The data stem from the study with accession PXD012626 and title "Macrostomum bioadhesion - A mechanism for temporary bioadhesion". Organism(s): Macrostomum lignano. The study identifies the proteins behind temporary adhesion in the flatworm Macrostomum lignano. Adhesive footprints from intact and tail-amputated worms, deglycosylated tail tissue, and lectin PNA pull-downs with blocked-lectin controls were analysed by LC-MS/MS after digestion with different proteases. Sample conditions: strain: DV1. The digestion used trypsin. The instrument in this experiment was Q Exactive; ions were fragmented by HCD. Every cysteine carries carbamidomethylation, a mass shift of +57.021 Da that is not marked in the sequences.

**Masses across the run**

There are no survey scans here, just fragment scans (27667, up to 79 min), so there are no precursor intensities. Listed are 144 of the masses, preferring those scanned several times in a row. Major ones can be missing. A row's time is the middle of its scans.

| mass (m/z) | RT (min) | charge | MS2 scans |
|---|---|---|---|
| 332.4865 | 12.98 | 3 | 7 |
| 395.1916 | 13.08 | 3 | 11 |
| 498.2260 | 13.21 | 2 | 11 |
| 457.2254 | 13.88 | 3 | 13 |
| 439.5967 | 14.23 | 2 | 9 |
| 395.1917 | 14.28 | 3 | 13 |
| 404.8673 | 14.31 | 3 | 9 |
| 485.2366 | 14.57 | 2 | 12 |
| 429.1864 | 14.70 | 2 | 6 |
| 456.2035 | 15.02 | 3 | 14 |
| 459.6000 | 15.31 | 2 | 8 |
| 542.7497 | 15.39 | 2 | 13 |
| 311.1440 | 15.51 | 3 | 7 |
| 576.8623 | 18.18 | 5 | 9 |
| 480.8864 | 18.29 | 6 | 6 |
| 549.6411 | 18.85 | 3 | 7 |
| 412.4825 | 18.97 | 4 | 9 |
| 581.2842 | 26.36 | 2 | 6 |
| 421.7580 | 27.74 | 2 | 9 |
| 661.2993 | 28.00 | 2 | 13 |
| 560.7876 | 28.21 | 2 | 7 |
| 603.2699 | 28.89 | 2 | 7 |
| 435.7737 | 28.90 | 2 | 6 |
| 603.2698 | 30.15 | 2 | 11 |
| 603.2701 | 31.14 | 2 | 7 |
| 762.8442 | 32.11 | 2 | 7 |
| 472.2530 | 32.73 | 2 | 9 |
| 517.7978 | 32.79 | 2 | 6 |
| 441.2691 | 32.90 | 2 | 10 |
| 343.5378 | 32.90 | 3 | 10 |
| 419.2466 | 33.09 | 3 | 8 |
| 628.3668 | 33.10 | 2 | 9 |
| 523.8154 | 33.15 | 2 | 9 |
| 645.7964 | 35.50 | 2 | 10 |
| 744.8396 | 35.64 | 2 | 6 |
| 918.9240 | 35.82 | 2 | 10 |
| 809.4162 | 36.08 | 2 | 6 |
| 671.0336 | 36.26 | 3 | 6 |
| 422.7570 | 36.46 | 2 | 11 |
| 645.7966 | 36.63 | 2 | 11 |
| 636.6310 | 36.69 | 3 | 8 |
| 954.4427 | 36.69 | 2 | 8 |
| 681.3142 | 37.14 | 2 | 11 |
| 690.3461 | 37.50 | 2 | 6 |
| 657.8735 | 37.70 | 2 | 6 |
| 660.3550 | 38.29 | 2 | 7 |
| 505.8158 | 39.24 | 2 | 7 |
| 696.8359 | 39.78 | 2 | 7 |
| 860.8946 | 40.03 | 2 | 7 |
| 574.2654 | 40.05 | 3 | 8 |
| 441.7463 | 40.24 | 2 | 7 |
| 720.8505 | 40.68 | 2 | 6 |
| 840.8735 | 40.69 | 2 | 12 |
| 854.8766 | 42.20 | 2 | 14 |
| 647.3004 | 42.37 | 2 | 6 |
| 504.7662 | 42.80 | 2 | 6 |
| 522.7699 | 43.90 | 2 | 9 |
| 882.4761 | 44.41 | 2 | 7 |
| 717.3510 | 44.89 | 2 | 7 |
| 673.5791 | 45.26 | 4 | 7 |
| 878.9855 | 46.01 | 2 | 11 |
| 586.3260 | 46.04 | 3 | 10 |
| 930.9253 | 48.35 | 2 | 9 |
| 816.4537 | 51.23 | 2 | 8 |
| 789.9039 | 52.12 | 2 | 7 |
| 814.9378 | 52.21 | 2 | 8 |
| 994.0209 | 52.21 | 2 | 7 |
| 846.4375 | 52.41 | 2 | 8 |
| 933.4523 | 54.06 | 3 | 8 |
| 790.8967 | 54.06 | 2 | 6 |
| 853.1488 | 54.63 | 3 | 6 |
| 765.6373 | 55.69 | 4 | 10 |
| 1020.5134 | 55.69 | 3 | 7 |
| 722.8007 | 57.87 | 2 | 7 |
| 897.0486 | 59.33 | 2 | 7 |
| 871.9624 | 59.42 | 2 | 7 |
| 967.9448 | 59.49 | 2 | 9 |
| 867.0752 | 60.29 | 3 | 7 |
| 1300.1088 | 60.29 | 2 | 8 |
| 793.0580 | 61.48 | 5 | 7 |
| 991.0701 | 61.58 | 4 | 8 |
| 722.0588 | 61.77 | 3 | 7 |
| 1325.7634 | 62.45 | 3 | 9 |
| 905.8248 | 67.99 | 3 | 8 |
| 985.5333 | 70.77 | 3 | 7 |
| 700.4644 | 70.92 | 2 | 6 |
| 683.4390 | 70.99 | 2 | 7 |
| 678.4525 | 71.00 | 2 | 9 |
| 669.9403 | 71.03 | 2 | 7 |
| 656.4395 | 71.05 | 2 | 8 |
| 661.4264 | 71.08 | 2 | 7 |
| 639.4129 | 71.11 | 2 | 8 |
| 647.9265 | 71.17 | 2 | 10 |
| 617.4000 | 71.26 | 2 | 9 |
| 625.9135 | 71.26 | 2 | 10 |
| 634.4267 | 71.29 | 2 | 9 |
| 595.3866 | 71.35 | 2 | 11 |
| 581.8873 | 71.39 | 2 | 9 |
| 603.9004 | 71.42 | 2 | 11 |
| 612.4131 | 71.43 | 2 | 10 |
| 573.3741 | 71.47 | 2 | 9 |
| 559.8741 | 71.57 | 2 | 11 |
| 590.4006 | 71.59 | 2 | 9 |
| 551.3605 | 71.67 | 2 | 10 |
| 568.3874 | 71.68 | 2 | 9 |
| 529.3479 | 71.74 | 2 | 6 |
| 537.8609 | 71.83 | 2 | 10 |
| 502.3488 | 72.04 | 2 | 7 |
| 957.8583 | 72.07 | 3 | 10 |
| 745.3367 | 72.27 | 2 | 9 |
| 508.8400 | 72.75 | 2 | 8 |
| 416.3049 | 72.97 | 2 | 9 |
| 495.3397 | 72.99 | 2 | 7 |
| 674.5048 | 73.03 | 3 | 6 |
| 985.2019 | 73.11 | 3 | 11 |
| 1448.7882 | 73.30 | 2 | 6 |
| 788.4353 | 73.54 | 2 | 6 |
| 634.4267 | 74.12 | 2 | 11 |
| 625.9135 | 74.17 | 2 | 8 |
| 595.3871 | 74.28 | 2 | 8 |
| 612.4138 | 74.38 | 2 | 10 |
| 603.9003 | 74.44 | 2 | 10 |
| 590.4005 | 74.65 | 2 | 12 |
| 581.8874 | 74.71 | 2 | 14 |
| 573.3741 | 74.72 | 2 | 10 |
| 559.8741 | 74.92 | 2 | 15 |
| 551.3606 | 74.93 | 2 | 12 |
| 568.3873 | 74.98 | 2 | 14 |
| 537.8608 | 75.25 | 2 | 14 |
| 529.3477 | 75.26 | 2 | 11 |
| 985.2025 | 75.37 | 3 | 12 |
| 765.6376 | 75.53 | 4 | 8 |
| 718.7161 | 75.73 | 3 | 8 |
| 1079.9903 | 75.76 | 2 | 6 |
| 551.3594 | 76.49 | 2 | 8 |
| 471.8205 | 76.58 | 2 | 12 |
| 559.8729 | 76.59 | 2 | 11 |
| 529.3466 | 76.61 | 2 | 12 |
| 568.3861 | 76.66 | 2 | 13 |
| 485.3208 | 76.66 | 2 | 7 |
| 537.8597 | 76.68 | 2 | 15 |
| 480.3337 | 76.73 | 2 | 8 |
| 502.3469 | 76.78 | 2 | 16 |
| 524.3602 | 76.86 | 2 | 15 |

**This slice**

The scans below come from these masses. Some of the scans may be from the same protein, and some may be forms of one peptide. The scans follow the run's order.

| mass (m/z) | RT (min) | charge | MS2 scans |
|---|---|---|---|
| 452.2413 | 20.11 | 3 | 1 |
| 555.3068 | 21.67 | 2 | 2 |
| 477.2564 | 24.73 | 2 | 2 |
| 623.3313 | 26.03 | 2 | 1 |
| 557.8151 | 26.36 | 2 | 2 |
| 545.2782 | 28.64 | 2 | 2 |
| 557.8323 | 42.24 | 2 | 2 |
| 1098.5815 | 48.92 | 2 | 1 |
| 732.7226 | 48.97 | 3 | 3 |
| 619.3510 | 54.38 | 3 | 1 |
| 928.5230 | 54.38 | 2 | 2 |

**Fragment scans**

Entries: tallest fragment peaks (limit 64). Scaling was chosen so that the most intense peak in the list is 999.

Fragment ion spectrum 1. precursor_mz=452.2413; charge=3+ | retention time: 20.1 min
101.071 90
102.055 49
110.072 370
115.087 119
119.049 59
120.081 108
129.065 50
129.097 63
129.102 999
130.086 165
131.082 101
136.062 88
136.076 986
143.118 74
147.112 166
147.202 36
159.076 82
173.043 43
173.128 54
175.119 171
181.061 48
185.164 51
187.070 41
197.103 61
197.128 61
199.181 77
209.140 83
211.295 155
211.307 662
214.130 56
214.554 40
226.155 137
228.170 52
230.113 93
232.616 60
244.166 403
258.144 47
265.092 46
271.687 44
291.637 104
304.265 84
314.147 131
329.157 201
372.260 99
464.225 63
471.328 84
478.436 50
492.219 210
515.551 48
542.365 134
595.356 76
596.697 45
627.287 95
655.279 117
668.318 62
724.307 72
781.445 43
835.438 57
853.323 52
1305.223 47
Assignment: GRDYYSAAVKPK (prob. 99%)
From: Perilipin (A0A1I8G1B2)
Peak labels: y1-18 129.102, y1-17 130.086, immonium Y 136.076, y1 147.112, b2-17 197.103, b2 214.130, y2-18 226.155, internal SAA 230.113, y2 244.166, y5(2+) 271.687, b3 329.157, y3 372.260, a4 464.225, y4 471.328, b4 492.219, y5 542.365, a5 627.287, b5 655.279, b6-18 724.307

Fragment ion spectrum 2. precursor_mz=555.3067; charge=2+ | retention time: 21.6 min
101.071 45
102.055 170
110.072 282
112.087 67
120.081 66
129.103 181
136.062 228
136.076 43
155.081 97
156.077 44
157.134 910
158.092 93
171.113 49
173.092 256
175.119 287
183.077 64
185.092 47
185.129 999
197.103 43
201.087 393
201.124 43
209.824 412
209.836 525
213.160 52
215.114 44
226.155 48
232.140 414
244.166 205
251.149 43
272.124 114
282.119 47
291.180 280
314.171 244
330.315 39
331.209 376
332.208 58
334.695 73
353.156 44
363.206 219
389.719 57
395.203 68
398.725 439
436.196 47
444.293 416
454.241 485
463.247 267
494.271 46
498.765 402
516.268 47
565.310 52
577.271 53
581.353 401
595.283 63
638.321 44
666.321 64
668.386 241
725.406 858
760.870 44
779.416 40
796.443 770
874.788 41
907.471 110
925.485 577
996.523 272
Assignment: LAEAGSHLVGR (prob. 99%)
From: Perilipin (A0A1I8G1B2)
Peak labels: immonium E 102.055, immonium H 110.072, immonium R-17 112.087, a2 157.134, y1-17 158.092, internal AE-28 173.092, y1 175.119, internal AE-18 183.077, b2 185.129, internal AE 201.087, internal LV 213.160, y2-17 215.114, y2 232.140, internal HL 251.149, internal AEA 272.124, internal GSH 282.119, y5(2+) 291.180, b3 314.171, y3 331.209, y6(2+) 334.695, internal AGSH 353.156, y7(2+) 363.206, y8-18(2+) 389.719, internal GSHL 395.203, y8(2+) 398.725, y4 444.293, y9-18(2+) 454.241, y9(2+) 463.247, y10(2+) 498.765, y5 581.353, b7 666.321, y6 668.386, y7 725.406, y8 796.443, y9-18 907.471, y9 925.485, y10 996.523

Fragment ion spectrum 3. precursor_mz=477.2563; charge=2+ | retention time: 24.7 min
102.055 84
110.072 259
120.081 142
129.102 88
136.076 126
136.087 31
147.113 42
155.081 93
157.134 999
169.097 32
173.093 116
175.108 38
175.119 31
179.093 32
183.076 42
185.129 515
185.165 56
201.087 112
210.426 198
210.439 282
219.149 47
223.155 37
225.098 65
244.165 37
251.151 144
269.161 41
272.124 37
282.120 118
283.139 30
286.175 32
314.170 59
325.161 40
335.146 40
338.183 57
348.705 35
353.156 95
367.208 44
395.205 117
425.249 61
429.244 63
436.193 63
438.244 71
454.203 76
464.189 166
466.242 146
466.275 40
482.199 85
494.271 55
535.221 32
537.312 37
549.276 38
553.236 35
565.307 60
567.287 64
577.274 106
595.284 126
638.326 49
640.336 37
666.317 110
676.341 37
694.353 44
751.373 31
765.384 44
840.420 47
Relative to scan 2, the neutral mass is about 156.10 Da lighter. Recurring here: scan 2's b2, b3 and b7. Shifted by that mass: scan 2's y3 to 175.108 (y2 here), y5 to 425.249 (y4 here), y8 to 640.336 (y7 here), y10 to 840.420 (y9 here).
Assignment: LAEAGSHLVG (prob. 98%)
From: Perilipin (A0A1I8G1B2)
Peak labels: immonium E 102.055, immonium H 110.072, a2 157.134, y2 175.108, b2 185.129, internal AEA 272.124, internal GSH 282.120, a3 286.175, b3 314.170, internal SHL 338.183, internal AGSH 353.156, internal GSHL 395.205, y4 425.249, y5-18 494.271, a7 638.326, y7 640.336, b7 666.317, y8-18 751.373, y9 840.420

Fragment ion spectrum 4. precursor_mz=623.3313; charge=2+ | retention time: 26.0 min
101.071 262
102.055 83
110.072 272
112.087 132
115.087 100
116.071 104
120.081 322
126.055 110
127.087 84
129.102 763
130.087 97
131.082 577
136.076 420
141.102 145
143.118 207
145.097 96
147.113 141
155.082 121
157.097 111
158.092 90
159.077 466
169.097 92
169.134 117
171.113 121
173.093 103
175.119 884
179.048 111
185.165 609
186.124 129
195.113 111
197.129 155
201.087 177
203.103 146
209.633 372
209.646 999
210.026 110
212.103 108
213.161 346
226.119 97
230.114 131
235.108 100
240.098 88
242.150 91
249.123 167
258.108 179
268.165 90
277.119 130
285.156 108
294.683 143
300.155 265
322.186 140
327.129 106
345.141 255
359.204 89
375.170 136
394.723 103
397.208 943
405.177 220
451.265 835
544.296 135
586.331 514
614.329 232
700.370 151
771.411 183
Assignment: SAADLAESGLRR (prob. 99%)
From: Perilipin (A0A1I8G1B2)
Peak labels: immonium E 102.055, immonium R-17 112.087, a2 131.082, y1-17 158.092, b2 159.077, y1 175.119, b3-18 212.103, b3 230.114, internal AAD 258.108, internal ADL 300.155, b4-18 327.129, b4 345.141, y6(2+) 359.204, y7(2+) 394.723, y8(2+) 451.265, y10(2+) 544.296, precursor-18(2+) 614.329, y6-17 700.370, y7-17 771.411

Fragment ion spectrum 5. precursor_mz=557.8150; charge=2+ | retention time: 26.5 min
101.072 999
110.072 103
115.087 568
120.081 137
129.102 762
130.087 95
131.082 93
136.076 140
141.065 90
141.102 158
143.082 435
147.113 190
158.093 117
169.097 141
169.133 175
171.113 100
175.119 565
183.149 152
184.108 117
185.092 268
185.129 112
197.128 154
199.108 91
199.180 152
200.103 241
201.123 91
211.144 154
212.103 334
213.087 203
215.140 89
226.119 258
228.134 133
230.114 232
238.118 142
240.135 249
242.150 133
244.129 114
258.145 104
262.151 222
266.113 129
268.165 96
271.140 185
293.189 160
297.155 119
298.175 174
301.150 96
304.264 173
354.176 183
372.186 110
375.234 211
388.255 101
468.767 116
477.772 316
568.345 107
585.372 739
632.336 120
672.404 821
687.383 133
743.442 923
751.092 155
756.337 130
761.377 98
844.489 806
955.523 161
Assignment: AAQTASPLLSR (prob. 99%)
From: Perilipin (A0A1I8G1B2)
Peak labels: immonium Q 101.072, a2 115.087, b2 143.082, y1-17 158.093, y1 175.119, internal PL-28 183.149, internal SP 185.092, internal AQ 200.103, internal LS 201.123, internal PL 211.144, internal QT-18 212.103, internal QT 230.114, y2 262.151, b3 271.140, y5(2+) 293.189, internal SPL 298.175, internal AQT 301.150, b4-18 354.176, b4 372.186, y3 375.234, y9-18(2+) 477.772, y5-17 568.345, y5 585.372, y6 672.404, y7 743.442, y8 844.489, y9-17 955.523

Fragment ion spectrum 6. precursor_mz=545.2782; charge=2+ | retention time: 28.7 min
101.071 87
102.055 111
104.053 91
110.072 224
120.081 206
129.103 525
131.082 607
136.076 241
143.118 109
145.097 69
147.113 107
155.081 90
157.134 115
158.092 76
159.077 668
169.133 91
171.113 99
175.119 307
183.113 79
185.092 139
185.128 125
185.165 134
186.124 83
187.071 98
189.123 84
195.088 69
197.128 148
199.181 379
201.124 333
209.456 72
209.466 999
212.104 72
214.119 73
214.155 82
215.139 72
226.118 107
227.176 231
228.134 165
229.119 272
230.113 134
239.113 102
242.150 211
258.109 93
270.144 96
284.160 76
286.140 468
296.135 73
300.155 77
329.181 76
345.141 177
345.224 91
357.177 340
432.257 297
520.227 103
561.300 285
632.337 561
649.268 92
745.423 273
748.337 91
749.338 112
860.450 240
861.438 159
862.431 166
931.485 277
Against scan 4, this peptide measures about 156.11 Da lighter. Shared peaks include scan 4's b2, b3, b4 and y1.
Assignment: SAADLAESGLR (prob. 99%)
From: Perilipin (A0A1I8G1B2)
Peak labels: immonium E 102.055, a2 131.082, y1-17 158.092, b2 159.077, y1 175.119, b3-18 212.104, b3 230.113, internal AAD 258.109, internal ADL 300.155, b4 345.141, y3 345.224, y4 432.257, y5 561.300, y6 632.337, y7 745.423, y8 860.450, y9 931.485

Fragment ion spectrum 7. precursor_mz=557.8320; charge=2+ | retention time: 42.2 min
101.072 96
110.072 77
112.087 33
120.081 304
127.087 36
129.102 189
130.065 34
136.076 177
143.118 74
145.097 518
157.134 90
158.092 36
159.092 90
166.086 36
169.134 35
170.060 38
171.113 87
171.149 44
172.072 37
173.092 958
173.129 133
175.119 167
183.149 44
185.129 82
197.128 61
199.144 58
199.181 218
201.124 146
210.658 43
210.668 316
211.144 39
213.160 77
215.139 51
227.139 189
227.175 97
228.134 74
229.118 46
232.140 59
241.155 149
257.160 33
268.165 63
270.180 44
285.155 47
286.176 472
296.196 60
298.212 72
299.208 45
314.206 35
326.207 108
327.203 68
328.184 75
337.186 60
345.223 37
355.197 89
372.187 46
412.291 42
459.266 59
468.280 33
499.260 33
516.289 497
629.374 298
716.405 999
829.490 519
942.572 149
Assignment: TALLAYLPPR (prob. 25%)
From: EF-hand domain-containing protein (A0A1I8FBR1), if the peptide is right
Peak labels: immonium R-17 112.087, immonium Y 136.076, a2 145.097, internal AL-28 157.134, y1-17 158.092, b2 173.092, y1 175.119, internal LP-28 183.149, internal AL 185.129, internal LL-28 199.181, internal LP 211.144, internal LL 227.175, b3-18 268.165, b3 286.176, internal ALL 298.212, y6 716.405, y7 829.490, y8 942.572

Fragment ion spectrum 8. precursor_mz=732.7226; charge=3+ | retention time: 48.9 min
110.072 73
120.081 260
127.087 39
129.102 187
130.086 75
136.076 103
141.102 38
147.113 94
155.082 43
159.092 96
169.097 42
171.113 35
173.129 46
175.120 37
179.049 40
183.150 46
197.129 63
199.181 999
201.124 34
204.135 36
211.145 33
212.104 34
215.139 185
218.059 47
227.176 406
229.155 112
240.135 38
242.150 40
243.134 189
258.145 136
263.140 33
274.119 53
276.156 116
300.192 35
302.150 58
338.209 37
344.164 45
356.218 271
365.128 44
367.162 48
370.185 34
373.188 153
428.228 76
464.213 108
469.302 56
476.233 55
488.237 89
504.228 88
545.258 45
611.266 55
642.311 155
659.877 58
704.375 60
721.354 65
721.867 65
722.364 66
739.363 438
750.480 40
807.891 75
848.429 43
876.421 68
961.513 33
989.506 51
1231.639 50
Assignment: LIELLGDGVDRYLPPGPDEK (prob. 99%)
From: Perilipin (A0A1I8G1B2)
Peak labels: internal PG-28 127.087, y1-18 129.102, y1-17 130.086, immonium Y 136.076, y1 147.113, internal PG 155.082, internal LG 171.113, internal LP-28 183.150, a2 199.181, internal LP 211.145, internal IE-28 215.139, b2 227.176, internal IE 243.134, y2-18 258.145, y2 276.156, b3-18 338.209, b3 356.218, internal PGPD 367.162, y7(2+) 370.185, internal GVDR 428.228, internal PPGPD 464.213, b4 469.302, y4 488.237, y5 545.258, y6 642.311, y7-18 721.354, y13(2+) 721.867, y13(2+) iso1 722.364, y7 739.363, y15(2+) 807.891

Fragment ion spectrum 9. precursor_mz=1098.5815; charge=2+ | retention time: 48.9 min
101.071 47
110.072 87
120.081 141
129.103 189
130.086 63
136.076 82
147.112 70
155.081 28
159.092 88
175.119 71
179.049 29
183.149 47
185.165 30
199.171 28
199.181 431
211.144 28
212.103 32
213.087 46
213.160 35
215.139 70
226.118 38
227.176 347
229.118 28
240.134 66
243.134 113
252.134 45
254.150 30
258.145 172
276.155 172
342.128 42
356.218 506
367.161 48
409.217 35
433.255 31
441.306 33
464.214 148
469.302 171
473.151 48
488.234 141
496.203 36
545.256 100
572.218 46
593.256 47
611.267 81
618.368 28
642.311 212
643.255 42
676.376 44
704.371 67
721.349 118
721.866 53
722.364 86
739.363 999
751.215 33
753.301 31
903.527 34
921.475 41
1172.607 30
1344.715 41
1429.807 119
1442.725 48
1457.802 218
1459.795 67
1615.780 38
The same neutral mass as scan 8, at another charge and at about the same time. Recurring here: scan 8's b4, y1, y2, y4, y5, y6, y7 and y13(2+).
Assignment: LIELLGDGVDRYLPPGPDEK (prob. 99%)
From: Perilipin (A0A1I8G1B2)
Peak labels: y1-18 129.103, y1-17 130.086, immonium Y 136.076, y1 147.112, internal PG 155.081, internal LP-28 183.149, a2 199.181, internal LP 211.144, internal PD 213.087, internal IE-28 215.139, b2 227.176, internal IE 243.134, internal PPG 252.134, y2-18 258.145, y2 276.155, internal PDE 342.128, b3 356.218, internal PGPD 367.161, internal RYL 433.255, a4 441.306, internal PPGPD 464.214, b4 469.302, y4 488.234, internal PGPDE 496.203, y5 545.256, internal PPGPDE 593.256, y6 642.311, y7-18 721.349, y13(2+) 721.866, y13(2+) iso1 722.364, y7 739.363, b12 1344.715, a13 1429.807, y13 1442.725, b13 1457.802

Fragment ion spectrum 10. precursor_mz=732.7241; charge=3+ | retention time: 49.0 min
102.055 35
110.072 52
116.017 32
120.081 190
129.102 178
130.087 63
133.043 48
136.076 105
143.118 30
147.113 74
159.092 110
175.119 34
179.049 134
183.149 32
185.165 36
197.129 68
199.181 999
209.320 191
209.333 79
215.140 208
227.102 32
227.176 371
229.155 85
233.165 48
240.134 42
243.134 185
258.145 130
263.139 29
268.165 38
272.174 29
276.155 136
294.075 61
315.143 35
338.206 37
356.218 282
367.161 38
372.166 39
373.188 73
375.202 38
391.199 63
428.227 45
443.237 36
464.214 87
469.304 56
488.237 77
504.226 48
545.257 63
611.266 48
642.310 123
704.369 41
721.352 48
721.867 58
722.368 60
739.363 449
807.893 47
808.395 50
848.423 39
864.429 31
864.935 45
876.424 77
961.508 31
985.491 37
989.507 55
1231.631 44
Same neutral mass as scan 9, in a different charge state and at about the same time. The peaks in common include that scan's b4, y1, y2, y4, y5, y6, y7 and y13(2+).
Assignment: LIELLGDGVDRYLPPGPDEK (prob. 99%)
From: Perilipin (A0A1I8G1B2)
Peak labels: immonium E 102.055, y1-18 129.102, y1-17 130.087, immonium Y 136.076, y1 147.113, a2 199.181, internal IE-28 215.140, b2 227.176, internal IE 243.134, y2-18 258.145, y2 276.155, b3-18 338.206, b3 356.218, internal PGPD 367.161, internal GVDR 428.227, internal PPGPD 464.214, b4 469.304, y4 488.237, y5 545.257, y6 642.310, y7-18 721.352, y13(2+) 721.867, y13(2+) iso1 722.368, y7 739.363, y15(2+) 807.893, y15(2+) iso1 808.395, y16(2+) 864.429, y16(2+) iso1 864.935, y18(2+) 985.491

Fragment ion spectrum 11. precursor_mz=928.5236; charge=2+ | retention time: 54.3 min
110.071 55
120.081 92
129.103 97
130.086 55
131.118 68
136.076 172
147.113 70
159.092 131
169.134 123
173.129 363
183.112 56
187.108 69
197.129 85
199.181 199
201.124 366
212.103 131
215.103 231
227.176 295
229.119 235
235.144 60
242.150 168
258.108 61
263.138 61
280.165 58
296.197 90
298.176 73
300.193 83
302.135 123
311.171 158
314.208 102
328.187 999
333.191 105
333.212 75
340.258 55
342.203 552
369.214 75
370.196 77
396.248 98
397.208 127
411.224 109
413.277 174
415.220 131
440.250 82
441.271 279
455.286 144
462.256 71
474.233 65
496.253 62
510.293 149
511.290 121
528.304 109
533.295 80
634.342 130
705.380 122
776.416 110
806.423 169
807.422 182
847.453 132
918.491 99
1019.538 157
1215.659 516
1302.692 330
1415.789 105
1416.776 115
Assignment: VDLLLSPVTAAAATAESVK (prob. 99%)
From: Perilipin (A0A1I8G1B2)
Peak labels: y1-18 129.103, y1-17 130.086, y1 147.113, a2 187.108, b2 215.103, internal LSP-18 280.165, internal LLS-18 296.197, internal LSP 298.176, a3 300.193, internal TAE 302.135, internal LLS 314.208, b3 328.187, y3 333.212, internal LLL 340.258, internal DLL 342.203, internal PVTA 369.214, a4 413.277, internal PVTAA 440.250, b4 441.271, internal DLLL 455.286, y4 462.256, internal PVTAAA 511.290, y5 533.295, y6 634.342, y7 705.380, y8 776.416, y9 847.453, y10 918.491, y11 1019.538, y13 1215.659, y14 1302.692

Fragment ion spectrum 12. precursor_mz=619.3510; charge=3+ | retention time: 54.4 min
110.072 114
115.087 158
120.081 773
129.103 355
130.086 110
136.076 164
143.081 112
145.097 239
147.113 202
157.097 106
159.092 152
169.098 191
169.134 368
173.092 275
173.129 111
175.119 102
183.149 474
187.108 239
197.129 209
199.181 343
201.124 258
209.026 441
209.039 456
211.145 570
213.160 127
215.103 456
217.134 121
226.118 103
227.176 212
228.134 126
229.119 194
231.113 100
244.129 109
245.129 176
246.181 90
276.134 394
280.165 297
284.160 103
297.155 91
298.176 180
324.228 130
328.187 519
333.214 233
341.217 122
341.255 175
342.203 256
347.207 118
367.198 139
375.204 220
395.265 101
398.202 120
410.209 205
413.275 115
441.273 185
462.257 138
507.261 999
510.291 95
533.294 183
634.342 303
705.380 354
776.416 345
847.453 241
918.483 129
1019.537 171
Same neutral mass as scan 11, at another charge and at about the same time. Recurring here: that scan's y4, y5, y6, y7, y8, y9, y10 and y11.
Assignment: VDLLLSPVTAAAATAESVK (prob. 99%)
From: Perilipin (A0A1I8G1B2)
Peak labels: y1-18 129.103, y1-17 130.086, y1 147.113, a2 187.108, b2 215.103, internal TAA-18 226.118, internal TAA 244.129, y2 246.181, internal LSP-18 280.165, internal SPV 284.160, internal LSP 298.176, b3 328.187, y3 333.214, internal DLL 342.203, a4 413.275, b4 441.273, y4 462.257, y16(3+) 510.291, y5 533.294, y6 634.342, y7 705.380, y8 776.416, y9 847.453, y10 918.483, y11 1019.537

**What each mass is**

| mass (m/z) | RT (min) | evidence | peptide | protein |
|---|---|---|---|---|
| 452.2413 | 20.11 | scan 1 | GRDYYSAAVKPK | Perilipin (A0A1I8G1B2) |
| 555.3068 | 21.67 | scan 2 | LAEAGSHLVGR | Perilipin (A0A1I8G1B2) |
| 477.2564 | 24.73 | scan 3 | LAEAGSHLVG | Perilipin (A0A1I8G1B2) |
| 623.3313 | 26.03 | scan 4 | SAADLAESGLRR | Perilipin (A0A1I8G1B2) |
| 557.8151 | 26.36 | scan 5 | AAQTASPLLSR | Perilipin (A0A1I8G1B2) |
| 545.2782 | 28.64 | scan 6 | SAADLAESGLR | Perilipin (A0A1I8G1B2) |
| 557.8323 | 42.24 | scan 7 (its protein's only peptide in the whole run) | TALLAYLPPR (only a guess) | EF-hand domain-containing protein (A0A1I8FBR1), if the peptide is right (rests on one peptide) |
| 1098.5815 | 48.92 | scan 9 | LIELLGDGVDRYLPPGPDEK | Perilipin (A0A1I8G1B2) |
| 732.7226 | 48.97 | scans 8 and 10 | LIELLGDGVDRYLPPGPDEK | Perilipin (A0A1I8G1B2) |
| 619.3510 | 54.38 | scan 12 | VDLLLSPVTAAAATAESVK | Perilipin (A0A1I8G1B2) |
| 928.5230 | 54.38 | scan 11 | VDLLLSPVTAAAATAESVK | Perilipin (A0A1I8G1B2) |

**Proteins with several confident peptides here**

- Scans 1, 2, 3, 4, 5, 6, 8, 9, 10, 11 and 12: 8 peptides of Perilipin (A0A1I8G1B2). These scans cover residues 152-174, 212-242, 268-287 and 356-366 of its 438 residues.